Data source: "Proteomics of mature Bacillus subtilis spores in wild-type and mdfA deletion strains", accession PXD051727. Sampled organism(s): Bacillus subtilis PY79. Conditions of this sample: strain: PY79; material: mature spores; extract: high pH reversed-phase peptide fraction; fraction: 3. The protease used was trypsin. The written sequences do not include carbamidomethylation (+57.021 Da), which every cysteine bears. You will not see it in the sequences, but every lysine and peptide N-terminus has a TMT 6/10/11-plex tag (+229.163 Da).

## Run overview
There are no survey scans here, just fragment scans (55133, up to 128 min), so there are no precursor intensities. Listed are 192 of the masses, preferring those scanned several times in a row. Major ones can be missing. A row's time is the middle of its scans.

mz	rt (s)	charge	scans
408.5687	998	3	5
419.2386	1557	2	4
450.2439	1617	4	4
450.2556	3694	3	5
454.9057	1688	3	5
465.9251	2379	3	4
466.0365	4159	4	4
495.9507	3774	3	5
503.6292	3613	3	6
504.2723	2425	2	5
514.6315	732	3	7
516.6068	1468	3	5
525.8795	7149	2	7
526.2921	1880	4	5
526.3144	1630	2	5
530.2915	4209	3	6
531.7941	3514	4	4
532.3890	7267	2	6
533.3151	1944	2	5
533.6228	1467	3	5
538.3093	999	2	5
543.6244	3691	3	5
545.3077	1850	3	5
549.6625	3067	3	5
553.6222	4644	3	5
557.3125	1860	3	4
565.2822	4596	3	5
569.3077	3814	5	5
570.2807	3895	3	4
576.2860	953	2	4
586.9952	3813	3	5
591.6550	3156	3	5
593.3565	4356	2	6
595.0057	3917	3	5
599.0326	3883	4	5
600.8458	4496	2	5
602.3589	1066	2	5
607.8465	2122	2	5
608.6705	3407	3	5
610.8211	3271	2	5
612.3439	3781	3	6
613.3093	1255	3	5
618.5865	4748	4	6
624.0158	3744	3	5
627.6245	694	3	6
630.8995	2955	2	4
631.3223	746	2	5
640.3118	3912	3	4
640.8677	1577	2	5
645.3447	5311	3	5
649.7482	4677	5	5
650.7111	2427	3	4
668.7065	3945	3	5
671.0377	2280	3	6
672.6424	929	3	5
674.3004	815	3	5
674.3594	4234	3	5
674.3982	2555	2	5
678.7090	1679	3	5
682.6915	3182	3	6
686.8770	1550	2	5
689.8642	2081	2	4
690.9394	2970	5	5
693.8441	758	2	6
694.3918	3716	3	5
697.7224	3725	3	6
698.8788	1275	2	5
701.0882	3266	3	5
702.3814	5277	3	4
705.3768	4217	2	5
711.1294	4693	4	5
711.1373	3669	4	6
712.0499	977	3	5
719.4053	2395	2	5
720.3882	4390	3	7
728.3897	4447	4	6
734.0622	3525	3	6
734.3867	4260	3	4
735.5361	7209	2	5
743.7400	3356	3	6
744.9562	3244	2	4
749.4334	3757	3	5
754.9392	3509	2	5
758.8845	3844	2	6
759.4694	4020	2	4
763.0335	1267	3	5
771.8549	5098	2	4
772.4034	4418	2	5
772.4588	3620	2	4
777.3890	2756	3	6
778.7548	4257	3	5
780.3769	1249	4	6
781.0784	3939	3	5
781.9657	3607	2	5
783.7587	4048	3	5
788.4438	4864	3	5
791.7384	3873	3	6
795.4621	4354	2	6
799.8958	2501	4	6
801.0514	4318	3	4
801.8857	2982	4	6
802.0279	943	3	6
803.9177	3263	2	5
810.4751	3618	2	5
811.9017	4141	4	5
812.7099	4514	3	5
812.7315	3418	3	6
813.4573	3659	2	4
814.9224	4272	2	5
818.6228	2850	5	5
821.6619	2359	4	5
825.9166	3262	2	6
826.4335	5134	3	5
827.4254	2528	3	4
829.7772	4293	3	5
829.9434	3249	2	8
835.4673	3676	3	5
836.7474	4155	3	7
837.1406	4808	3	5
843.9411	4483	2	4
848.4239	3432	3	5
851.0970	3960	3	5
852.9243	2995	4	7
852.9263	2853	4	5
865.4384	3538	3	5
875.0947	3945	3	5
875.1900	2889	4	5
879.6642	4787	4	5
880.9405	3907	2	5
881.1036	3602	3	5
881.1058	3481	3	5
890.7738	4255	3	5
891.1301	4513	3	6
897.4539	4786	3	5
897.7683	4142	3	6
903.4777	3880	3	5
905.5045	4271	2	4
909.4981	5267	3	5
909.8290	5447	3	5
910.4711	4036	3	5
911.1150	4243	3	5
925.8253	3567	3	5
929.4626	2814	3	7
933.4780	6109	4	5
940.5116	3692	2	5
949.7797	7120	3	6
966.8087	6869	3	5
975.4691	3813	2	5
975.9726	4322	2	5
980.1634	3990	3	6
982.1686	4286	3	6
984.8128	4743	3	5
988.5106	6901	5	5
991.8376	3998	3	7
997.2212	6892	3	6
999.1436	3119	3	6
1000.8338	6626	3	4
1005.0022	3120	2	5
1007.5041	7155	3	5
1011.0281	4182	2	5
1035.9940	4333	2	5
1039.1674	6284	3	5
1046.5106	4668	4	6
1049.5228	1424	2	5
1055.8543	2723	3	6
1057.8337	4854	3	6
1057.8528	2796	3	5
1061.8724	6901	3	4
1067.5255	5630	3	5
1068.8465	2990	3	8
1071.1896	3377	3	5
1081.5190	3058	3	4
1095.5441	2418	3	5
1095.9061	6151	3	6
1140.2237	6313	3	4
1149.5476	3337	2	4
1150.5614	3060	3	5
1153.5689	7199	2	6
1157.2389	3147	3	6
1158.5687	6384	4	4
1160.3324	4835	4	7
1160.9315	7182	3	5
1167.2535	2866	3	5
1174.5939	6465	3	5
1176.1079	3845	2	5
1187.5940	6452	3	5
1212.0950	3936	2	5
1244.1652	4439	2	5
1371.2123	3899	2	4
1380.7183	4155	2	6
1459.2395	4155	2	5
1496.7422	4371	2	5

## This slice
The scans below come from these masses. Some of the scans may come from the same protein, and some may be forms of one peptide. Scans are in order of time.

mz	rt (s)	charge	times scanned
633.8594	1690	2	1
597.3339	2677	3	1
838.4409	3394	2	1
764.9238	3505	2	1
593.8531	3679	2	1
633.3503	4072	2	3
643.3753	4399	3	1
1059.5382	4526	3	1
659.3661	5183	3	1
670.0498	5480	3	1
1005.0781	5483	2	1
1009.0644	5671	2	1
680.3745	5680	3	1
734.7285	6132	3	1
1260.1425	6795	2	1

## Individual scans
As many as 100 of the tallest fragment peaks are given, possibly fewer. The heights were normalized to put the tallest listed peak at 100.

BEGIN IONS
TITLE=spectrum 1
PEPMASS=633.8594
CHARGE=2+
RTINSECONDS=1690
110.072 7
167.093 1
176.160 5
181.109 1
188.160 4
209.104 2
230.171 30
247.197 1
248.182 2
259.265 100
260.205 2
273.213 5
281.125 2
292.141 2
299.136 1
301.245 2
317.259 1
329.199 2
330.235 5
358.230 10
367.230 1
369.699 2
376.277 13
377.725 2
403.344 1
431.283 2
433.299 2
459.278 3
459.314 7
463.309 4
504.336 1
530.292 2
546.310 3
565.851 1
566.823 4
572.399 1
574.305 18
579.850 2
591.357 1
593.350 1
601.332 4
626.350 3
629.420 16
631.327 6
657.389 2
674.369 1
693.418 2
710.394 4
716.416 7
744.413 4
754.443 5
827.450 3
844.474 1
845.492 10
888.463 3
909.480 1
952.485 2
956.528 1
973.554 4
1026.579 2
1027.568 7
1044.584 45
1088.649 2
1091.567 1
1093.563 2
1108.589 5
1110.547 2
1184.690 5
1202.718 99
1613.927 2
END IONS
Peaks accounted for:
376.277	y1
693.418	y4
358.230	b1
459.278	b2
574.305	b3
631.327	b4
744.413	b5
459.314	y2-CH4SO
572.399	y3-CH4SO
629.420	y4-CH4SO
845.492	y6-CH4SO
827.450	b6-CH4SO
330.235	a1
431.283	a2
546.310	a3
716.416	a5
230.171	tag ion
Candidates, best first:
  QTDGLM[Oxidation]K | fairly high
Protein: Benzaldehyde dehydrogenase YfmT (yfmT, O06478)

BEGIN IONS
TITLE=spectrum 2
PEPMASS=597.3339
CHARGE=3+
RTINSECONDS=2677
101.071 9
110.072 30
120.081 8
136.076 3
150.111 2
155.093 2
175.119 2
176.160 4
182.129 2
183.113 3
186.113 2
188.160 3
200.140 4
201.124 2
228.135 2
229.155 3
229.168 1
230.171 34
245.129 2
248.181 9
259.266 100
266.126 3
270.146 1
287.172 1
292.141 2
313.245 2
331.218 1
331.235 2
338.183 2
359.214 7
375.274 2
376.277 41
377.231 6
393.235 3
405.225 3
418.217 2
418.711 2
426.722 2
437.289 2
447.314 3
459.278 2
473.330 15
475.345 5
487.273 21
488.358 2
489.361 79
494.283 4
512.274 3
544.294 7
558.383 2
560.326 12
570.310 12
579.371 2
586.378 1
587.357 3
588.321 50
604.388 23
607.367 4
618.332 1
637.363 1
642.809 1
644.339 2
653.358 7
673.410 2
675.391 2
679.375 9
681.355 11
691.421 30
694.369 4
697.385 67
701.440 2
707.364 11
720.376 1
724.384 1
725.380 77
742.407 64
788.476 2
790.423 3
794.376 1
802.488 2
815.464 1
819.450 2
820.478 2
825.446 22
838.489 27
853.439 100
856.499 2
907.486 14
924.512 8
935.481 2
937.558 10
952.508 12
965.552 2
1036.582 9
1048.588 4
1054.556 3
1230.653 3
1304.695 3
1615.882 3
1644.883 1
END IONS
Peaks accounted for:
376.277	y1
489.361	y2
604.388	y3
691.421	y4
838.489	y5
937.558	y6
359.214	b1
487.273	b2
588.321	b3
725.380	b4
853.439	b5
952.508	b6
586.378	y3-H2O
587.357	y3-NH3
673.410	y4-H2O
820.478	y5-H2O
1048.588	y7-NH3
570.310	b3-H2O
707.364	b4-H2O
418.217	b5-H2O(2+)
418.711	b5-NH3(2+)
935.481	b6-NH3
642.809	b9-NH3(2+)
331.218	a1
459.278	a2
560.326	a3
697.385	a4
825.446	a5
924.512	a6
200.140	internal QV-CO
228.135	internal QV
266.126	internal HQ
101.071	imm. Q
110.072	imm. H
120.081	imm. F
230.171	tag ion
Candidates, best first:
  EQTHQVFSN[Deamidated]LK | high
Protein: 2-iminobutanoate/2-iminopropanoate deaminase (ridA, P37552)

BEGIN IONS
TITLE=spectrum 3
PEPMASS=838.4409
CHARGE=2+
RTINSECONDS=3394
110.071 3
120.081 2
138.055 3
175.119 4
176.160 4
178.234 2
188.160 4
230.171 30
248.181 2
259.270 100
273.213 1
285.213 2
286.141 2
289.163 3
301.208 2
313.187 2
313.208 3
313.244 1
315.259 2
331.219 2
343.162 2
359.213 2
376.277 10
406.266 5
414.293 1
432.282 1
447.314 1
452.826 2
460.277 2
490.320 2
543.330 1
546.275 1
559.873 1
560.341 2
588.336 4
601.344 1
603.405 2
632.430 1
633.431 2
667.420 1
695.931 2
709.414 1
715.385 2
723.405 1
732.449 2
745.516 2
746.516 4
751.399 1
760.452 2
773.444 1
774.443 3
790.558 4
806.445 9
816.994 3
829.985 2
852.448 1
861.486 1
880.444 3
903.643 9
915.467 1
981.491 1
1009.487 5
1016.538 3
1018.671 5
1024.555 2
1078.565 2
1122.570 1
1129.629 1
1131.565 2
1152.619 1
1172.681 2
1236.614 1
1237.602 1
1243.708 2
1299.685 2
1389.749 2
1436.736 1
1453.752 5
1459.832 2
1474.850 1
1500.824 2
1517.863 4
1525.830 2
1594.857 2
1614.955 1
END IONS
Peaks accounted for:
376.277	y1
490.320	y2
603.405	y3
732.449	y4
861.486	y5
1024.555	y6
1152.619	y7
1299.685	y8
460.277	b2-CH4SO
588.336	b3-CH4SO
751.399	b4-CH4SO
880.444	b5-CH4SO
1009.487	b6-CH4SO
1122.570	b7-CH4SO
1236.614	b8-CH4SO
806.445	prec-CH4SO(2+)
120.081	imm. F
230.171	tag ion
Candidates, best first:
  M[Oxidation]FQYEELNK | fairly high
Protein: Benzaldehyde dehydrogenase YfmT (yfmT, O06478)

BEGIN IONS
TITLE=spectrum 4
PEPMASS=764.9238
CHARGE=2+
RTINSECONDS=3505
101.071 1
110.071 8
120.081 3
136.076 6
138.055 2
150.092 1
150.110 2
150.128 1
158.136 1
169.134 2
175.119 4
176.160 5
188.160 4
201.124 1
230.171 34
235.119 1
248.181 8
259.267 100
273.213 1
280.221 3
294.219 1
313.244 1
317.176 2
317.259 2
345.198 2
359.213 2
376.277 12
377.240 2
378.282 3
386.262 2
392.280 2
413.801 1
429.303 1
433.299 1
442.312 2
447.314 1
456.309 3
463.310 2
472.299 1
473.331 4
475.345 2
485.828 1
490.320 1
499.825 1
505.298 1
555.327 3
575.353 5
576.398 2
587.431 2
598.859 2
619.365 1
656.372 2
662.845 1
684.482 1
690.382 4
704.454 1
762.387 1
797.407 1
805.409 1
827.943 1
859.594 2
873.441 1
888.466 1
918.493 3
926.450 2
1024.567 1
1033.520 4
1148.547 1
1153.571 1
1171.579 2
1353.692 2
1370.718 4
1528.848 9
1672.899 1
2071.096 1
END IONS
Peaks accounted for:
376.277	y1
490.320	y2
377.240	b1
505.298	b2
797.407	b4
926.450	b5
1153.571	b7
1528.848	prec
101.071	imm. Q
120.081	imm. F
136.076	imm. Y
230.171	tag ion
Candidates, best first:
  FQYEELNK | fairly high
Protein: Benzaldehyde dehydrogenase YfmT (yfmT, O06478)

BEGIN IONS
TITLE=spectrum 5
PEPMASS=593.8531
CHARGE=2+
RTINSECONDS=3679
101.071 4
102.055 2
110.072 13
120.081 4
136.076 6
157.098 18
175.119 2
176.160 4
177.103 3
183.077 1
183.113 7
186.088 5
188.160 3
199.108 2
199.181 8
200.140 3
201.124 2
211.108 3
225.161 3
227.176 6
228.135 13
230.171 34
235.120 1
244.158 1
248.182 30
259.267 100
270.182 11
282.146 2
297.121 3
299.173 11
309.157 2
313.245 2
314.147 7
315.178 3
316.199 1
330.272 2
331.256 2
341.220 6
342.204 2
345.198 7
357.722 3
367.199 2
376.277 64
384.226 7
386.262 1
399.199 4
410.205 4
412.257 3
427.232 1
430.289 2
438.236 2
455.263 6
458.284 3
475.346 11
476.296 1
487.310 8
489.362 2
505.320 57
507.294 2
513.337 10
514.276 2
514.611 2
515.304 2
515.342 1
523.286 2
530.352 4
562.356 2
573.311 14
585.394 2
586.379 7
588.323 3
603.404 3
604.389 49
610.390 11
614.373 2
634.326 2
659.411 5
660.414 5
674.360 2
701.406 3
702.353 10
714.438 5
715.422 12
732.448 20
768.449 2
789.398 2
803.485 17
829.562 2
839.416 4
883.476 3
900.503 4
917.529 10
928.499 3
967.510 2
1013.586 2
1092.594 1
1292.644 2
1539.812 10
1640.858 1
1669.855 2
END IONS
Peaks accounted for: none
Candidates, best first: unassigned

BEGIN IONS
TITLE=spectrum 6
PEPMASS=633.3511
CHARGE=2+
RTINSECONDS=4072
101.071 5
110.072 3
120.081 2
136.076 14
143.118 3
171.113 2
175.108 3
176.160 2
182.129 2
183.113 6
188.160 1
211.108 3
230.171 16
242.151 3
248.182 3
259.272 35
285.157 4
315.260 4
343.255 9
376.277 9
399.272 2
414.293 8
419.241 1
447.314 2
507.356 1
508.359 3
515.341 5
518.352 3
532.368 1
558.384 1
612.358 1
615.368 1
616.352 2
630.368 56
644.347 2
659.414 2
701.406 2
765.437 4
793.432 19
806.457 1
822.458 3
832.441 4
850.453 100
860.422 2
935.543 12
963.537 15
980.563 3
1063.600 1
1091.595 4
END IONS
Peaks accounted for:
175.108	y2
343.255	b1
414.293	b2
515.341	b3
630.368	b4
793.432	b5
850.453	b6
963.537	b7
1091.595	b8
285.157	y3-H2O
612.358	b4-H2O
832.441	b6-H2O
315.260	a1
765.437	a5
822.458	a6
935.543	a7
1063.600	a8
143.118	internal GL-CO
171.113	internal GL
242.151	internal LQ
101.071	imm. Q
136.076	imm. Y
230.171	tag ion
Candidates, best first:
  IATDYGLQVG | high
Protein: General stress protein 16U (yceD, P80875)

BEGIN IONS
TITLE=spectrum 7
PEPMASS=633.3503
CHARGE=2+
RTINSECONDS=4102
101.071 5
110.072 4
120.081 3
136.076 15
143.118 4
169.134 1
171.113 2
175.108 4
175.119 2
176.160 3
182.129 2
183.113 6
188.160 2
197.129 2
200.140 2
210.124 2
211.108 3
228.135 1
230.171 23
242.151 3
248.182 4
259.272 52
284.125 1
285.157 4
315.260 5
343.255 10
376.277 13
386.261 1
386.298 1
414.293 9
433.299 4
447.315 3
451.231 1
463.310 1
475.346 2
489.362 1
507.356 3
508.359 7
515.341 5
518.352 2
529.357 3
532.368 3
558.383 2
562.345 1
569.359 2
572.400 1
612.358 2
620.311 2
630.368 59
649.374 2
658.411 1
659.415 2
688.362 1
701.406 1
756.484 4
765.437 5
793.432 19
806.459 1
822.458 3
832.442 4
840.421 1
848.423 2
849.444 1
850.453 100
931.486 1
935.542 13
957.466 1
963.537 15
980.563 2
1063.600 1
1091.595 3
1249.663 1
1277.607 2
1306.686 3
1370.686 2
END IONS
Same precursor as scan 6. Shared peaks include that scan's b2, b3, b4, b5, b6, b7, b8 and y2.
Peaks accounted for:
175.108	y2
343.255	b1
414.293	b2
515.341	b3
630.368	b4
793.432	b5
850.453	b6
963.537	b7
1091.595	b8
285.157	y3-H2O
612.358	b4-H2O
832.442	b6-H2O
315.260	a1
386.298	a2
765.437	a5
822.458	a6
935.542	a7
1063.600	a8
143.118	internal GL-CO
171.113	internal GL
200.140	internal QV-CO
228.135	internal QV
242.151	internal LQ
101.071	imm. Q
136.076	imm. Y
230.171	tag ion
Candidates, best first:
  IATDYGLQVG | high
Protein: General stress protein 16U (yceD, P80875)

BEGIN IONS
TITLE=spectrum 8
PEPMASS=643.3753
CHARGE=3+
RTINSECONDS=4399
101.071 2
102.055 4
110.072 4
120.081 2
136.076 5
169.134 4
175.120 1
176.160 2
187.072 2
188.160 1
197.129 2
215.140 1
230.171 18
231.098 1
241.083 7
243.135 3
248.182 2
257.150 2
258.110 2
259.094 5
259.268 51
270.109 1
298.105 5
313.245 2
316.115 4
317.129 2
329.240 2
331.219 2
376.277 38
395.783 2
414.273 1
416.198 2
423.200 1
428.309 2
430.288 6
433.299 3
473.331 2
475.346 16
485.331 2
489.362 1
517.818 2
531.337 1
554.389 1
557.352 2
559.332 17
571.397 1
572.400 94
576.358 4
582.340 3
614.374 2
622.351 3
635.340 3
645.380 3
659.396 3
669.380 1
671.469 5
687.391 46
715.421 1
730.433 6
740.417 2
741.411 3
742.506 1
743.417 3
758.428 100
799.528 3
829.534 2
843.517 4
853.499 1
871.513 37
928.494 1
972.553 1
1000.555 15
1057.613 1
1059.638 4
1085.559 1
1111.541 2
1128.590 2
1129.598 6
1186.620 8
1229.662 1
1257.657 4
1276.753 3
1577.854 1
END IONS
Peaks accounted for:
376.277	y1
475.346	y2
572.400	y3
671.469	y4
742.506	y5
799.528	y6
1057.613	y8
331.219	b1
430.288	b2
559.332	b3
687.391	b4
758.428	b5
871.513	b6
1000.555	b7
1129.598	b8
1186.620	b9
1257.657	b10
554.389	y3-H2O
669.380	b4-H2O
740.417	b5-H2O
853.499	b6-H2O
531.337	a3
659.396	a4
730.433	a5
843.517	a6
1229.662	a10
169.134	internal VP-CO
187.072	internal EG
197.129	internal VP
215.140	internal IE-CO
231.098	internal EE-CO
241.083	internal EE-H2O
243.135	internal IE
258.110	internal EQ
259.094	internal EE
298.105	internal EEG-H2O
316.115	internal EEG
101.071	imm. Q
102.055	imm. E
230.171	tag ion
Candidates, best first:
  TVEQAIEEGAVPVK | high
Protein: Benzaldehyde dehydrogenase YfmT (yfmT, O06478)

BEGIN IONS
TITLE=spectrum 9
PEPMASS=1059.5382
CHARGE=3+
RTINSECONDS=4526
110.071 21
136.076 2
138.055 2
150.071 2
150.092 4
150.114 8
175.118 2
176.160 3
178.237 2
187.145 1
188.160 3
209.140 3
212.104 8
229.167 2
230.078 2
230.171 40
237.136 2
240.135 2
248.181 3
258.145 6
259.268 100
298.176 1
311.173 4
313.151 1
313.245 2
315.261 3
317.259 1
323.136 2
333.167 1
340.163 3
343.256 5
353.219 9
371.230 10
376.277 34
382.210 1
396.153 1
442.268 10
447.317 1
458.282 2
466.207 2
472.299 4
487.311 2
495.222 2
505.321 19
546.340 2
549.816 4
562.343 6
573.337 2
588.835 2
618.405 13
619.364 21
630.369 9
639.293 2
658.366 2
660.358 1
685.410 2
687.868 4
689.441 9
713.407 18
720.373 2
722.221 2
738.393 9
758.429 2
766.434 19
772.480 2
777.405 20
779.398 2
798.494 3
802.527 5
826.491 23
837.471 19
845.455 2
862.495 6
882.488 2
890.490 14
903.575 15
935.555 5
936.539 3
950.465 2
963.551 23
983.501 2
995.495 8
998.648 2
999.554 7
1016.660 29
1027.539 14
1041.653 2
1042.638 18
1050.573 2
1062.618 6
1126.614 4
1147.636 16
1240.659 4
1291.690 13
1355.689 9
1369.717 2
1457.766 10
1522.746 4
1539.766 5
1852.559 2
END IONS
Peaks accounted for:
376.277	y1
505.321	y2
562.343	y3
619.364	y4
766.434	y5
837.471	y6
936.539	y7
1050.573	y8
1147.636	y9
343.256	b1
472.299	b2
630.369	b4
777.405	b5
890.490	b6
1027.539	b7
1126.614	b8
1240.659	b9
1355.689	b10
779.398	b12(2+)
950.465	b15(2+)
487.311	y2-H2O
713.407	b5-CH4SO
826.491	b6-CH4SO
963.551	b7-CH4SO
1062.618	b8-CH4SO
1291.690	b10-CH4SO
1539.766	b12-H2O
315.261	a1
862.495	a6
999.554	a7
311.173	internal PNV
382.210	internal PNVA
466.207	internal HVND
110.071	imm. H
230.171	tag ion
Candidates, best first:
  IETGM[Oxidation]IHVNDTTINDEPNVAFGGEK picked at isotope +1 | high
Protein: Benzaldehyde dehydrogenase YfmT (yfmT, O06478)

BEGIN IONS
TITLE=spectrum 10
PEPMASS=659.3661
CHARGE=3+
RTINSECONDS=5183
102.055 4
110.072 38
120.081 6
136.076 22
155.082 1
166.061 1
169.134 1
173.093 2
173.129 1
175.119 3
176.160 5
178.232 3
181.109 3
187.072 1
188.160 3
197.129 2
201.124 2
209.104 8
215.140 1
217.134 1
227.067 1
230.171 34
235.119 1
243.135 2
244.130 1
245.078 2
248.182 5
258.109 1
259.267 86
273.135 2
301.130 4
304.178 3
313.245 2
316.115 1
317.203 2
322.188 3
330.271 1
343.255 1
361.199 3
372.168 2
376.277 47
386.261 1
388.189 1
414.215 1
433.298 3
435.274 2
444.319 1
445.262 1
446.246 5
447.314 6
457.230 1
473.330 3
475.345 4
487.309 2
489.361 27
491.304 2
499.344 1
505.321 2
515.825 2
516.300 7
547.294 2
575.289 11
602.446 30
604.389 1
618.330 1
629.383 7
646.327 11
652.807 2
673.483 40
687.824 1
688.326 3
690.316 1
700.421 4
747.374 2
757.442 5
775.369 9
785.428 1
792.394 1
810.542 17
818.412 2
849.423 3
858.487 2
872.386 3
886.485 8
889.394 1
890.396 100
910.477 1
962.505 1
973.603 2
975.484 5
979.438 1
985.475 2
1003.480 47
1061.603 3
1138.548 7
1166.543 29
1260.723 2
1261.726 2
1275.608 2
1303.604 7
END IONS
Peaks accounted for:
376.277	y1
489.361	y2
602.446	y3
673.483	y4
810.542	y5
973.603	y6
487.309	y6(2+)
317.203	b1
446.246	b2
575.289	b3
646.327	b4
775.369	b5
890.396	b6
1003.480	b7
1166.543	b8
1303.604	b9
687.824	b10(2+)
872.386	b6-H2O
985.475	b7-H2O
547.294	a3
618.330	a4
747.374	a5
975.484	a7
1138.548	a8
1275.608	a9
181.109	internal HA-CO
209.104	internal HA
227.067	internal ED-H2O
245.078	internal ED
273.135	internal YH-CO
301.130	internal YH
316.115	internal AED
322.188	internal HAL
372.168	internal YHA
414.215	internal LYH
435.274	internal HALI
102.055	imm. E
110.072	imm. H
136.076	imm. Y
230.171	tag ion
Candidates, best first:
  SEEAEDLYHALIK | high
Protein: RsbT co-antagonist protein RsbRC (rsbRC, O31856)

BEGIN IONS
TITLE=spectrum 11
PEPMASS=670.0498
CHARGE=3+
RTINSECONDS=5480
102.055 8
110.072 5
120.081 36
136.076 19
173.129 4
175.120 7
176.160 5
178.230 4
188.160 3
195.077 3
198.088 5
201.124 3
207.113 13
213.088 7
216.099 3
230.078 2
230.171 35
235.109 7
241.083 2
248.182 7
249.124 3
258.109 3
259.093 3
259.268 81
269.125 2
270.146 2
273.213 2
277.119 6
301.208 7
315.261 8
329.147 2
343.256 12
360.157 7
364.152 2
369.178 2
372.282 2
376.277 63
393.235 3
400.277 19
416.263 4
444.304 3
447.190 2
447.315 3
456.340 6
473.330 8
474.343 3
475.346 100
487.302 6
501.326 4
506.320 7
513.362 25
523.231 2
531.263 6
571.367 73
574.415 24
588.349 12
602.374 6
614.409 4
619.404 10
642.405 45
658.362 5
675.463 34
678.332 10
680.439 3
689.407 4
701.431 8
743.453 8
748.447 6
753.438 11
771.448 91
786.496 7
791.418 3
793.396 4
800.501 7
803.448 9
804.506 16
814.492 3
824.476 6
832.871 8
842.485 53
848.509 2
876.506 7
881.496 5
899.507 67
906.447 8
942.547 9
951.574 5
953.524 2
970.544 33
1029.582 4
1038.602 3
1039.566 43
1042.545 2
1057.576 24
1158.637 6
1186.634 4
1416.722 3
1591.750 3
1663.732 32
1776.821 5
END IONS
Peaks accounted for:
376.277	y1
475.346	y2
574.415	y3
675.463	y4
804.506	y5
951.574	y6
1038.602	y7
301.208	b1
400.277	b2
513.362	b3
642.405	b4
771.448	b5
842.485	b6
899.507	b7
970.544	b8
1057.576	b9
786.496	y5-H2O
753.438	b5-H2O
824.476	b6-H2O
881.496	b7-H2O
1039.566	b9-H2O
1186.634	b10-H2O
1416.722	b12-H2O
273.213	a1
372.282	a2
614.409	a4
743.453	a5
814.492	a6
942.547	a8
1029.582	a9
173.129	internal TV-CO
198.088	internal GAS-H2O
201.124	internal TV
207.113	internal SF-CO
216.099	internal GAS
235.109	internal SF
241.083	internal EE-H2O
249.124	internal FE-CO
258.109	internal EAG
259.093	internal EE
277.119	internal FE
329.147	internal EAGA
364.152	internal SFE
102.055	imm. E
120.081	imm. F
230.171	tag ion
Candidates, best first:
  AVLEEAGASFETVVK | high
Protein: 2-iminobutanoate/2-iminopropanoate deaminase (ridA, P37552)

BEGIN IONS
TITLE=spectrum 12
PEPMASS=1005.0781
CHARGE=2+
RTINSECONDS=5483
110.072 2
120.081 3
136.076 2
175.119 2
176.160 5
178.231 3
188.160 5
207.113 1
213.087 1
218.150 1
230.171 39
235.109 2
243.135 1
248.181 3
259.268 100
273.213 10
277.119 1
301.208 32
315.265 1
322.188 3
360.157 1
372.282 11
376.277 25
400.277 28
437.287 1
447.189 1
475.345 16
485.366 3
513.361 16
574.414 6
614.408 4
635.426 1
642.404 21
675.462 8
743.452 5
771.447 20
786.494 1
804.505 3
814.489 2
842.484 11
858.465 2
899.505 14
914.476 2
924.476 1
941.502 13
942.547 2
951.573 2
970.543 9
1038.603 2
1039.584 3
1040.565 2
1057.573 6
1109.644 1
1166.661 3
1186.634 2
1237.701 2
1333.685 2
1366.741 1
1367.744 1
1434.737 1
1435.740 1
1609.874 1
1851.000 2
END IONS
Peaks accounted for:
376.277	y1
475.345	y2
574.414	y3
675.462	y4
804.505	y5
951.573	y6
1038.603	y7
1109.644	y8
1166.661	y9
1237.701	y10
1366.741	y11
301.208	b1
400.277	b2
513.361	b3
642.404	b4
771.447	b5
842.484	b6
899.505	b7
970.543	b8
1057.573	b9
1333.685	b11
1434.737	b12
786.494	y5-H2O
1186.634	b10-H2O
273.213	a1
372.282	a2
485.366	a3
614.408	a4
743.452	a5
814.489	a6
942.547	a8
207.113	internal SF-CO
235.109	internal SF
243.135	internal LE
277.119	internal FE
120.081	imm. F
230.171	tag ion
1367.744	y11 iso1
1435.740	b12 iso1
Candidates, best first:
  AVLEEAGASFETVVK picked at isotope +1 | high
Protein: 2-iminobutanoate/2-iminopropanoate deaminase (ridA, P37552)

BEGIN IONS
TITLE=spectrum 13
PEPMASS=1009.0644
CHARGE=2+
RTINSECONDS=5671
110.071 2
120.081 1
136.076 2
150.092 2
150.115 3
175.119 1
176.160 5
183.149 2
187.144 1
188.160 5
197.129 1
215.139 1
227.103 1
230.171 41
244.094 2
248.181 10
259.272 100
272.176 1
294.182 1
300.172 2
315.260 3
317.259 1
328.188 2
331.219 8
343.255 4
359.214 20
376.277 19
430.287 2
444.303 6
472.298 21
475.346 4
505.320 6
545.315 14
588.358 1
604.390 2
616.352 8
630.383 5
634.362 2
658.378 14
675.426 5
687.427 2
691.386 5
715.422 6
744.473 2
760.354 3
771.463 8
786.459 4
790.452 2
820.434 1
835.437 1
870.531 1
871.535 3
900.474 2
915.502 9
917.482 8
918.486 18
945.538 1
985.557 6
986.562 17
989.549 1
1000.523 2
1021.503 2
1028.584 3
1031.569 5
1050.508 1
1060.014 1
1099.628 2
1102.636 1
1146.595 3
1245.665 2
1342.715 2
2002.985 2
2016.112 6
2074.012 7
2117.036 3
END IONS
Peaks accounted for:
376.277	y1
475.346	y2
604.390	y3
675.426	y4
790.452	y5
989.549	y7
1102.636	y8
343.255	b1
430.287	b2
545.315	b3
616.352	b4
715.422	b5
786.459	b6
915.502	b7
1028.584	b8
1099.628	b9
1342.715	b11
315.260	a1
588.358	a4
687.427	a5
230.171	tag ion
Candidates, best first:
  LSDAVAELAQDAEVK | high
Protein: Uncharacterized metallophosphoesterase YunD (yunD, O32133)

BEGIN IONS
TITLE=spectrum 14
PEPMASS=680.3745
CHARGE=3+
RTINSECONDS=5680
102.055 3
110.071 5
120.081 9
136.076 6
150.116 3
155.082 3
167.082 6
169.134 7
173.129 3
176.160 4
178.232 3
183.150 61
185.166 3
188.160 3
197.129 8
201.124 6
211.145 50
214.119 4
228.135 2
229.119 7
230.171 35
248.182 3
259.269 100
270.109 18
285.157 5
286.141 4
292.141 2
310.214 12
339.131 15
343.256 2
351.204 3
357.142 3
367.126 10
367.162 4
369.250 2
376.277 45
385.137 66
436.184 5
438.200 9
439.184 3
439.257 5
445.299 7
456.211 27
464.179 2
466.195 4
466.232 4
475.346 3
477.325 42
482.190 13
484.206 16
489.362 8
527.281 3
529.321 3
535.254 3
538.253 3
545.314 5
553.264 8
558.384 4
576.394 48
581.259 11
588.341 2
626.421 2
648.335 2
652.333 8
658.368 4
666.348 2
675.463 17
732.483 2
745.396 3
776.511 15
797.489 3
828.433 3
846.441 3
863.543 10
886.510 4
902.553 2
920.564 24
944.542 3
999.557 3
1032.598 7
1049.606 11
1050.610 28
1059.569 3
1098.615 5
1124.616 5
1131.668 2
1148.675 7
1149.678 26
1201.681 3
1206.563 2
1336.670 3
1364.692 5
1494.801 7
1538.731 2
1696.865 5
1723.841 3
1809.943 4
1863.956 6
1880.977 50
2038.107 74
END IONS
Peaks accounted for: none
Candidates, best first: none found

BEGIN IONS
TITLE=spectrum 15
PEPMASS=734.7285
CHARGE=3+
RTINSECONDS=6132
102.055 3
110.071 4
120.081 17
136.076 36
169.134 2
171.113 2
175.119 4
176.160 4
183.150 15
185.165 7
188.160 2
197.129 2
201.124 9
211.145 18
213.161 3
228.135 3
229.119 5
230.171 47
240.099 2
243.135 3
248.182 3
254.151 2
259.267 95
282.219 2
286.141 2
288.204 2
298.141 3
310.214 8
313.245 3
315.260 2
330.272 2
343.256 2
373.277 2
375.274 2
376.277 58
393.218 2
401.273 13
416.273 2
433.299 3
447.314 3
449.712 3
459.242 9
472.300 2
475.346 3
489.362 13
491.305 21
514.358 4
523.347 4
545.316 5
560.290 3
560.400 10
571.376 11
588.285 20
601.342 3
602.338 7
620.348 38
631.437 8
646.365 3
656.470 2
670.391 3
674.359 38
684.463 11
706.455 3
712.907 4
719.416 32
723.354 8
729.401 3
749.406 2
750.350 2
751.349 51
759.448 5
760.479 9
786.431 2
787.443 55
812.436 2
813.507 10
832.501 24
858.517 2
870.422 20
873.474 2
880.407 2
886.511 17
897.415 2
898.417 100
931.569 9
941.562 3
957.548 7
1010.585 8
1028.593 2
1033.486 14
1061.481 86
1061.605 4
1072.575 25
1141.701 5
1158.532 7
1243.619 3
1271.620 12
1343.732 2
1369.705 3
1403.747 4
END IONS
Peaks accounted for:
376.277	y1
491.305	y2
620.348	y3
719.416	y4
832.501	y5
931.569	y6
1141.701	y8
459.242	b2
588.285	b3
751.349	b4
898.417	b5
1061.481	b6
1158.532	b7
1271.620	b8
602.338	y3-H2O
880.407	b5-H2O
560.290	a3
723.354	a4
870.422	a5
1033.486	a6
1243.619	a8
183.150	internal PL-CO
185.165	internal LV-CO
201.124	internal VE-CO
211.145	internal PL
213.161	internal LV
229.119	internal VE
310.214	internal PLV
102.055	imm. E
120.081	imm. F
136.076	imm. Y
230.171	tag ion
Candidates, best first:
  NDEYFYPLVLVEDK | high
Protein: Putative disulfide oxidoreductase YuzD (yuzD, O32118)

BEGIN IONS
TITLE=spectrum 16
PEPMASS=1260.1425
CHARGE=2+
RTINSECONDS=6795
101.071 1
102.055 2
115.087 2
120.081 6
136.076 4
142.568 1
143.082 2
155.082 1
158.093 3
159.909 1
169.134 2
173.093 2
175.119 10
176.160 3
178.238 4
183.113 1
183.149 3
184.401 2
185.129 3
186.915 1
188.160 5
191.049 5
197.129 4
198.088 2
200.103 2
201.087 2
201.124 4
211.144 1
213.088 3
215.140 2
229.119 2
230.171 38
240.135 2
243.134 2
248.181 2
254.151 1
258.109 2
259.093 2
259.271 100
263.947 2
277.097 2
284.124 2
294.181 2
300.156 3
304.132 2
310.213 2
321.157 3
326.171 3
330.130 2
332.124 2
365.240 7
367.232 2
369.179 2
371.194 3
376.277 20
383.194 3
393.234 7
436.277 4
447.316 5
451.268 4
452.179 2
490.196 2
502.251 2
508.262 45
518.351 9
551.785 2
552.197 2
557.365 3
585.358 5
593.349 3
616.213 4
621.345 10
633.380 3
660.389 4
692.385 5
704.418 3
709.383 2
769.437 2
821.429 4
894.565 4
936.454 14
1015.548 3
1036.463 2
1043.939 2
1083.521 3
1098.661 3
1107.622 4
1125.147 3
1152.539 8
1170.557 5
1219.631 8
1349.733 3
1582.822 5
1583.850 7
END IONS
Peaks accounted for: none
Candidates, best first: unknown

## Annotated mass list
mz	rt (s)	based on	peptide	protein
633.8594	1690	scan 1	QTDGLM[Oxidation]K	yfmT
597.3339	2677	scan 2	EQTHQVFSN[Deamidated]LK	ridA
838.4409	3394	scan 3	M[Oxidation]FQYEELNK	yfmT
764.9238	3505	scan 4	FQYEELNK	yfmT
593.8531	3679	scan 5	unlabelled	-
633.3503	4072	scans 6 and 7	IATDYGLQVG	yceD
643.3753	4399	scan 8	TVEQAIEEGAVPVK	yfmT
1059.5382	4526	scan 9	IETGM[Oxidation]IHVNDTTINDEPNVAFGGEK picked at isotope +1	yfmT
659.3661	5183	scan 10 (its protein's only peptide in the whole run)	SEEAEDLYHALIK	rsbRC (rests on one peptide)
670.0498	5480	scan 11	AVLEEAGASFETVVK	ridA
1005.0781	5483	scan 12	AVLEEAGASFETVVK picked at isotope +1	ridA
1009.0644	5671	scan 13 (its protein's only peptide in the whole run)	LSDAVAELAQDAEVK	yunD (rests on one peptide)
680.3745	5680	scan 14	unlabelled	-
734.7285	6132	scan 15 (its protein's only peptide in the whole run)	NDEYFYPLVLVEDK	yuzD (rests on one peptide)
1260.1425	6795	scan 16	unlabelled	-

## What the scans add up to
- Scans 1, 3, 4, 8 and 9: 5 peptides of Benzaldehyde dehydrogenase YfmT (yfmT, O06478). These scans cover residues 1-9, 334-354 and 428-452 of its 485 residues.
- Scans 2, 11 and 12: 2 peptides of 2-iminobutanoate/2-iminopropanoate deaminase (ridA, P37552). These scans cover residues 48-73 of its 125 residues.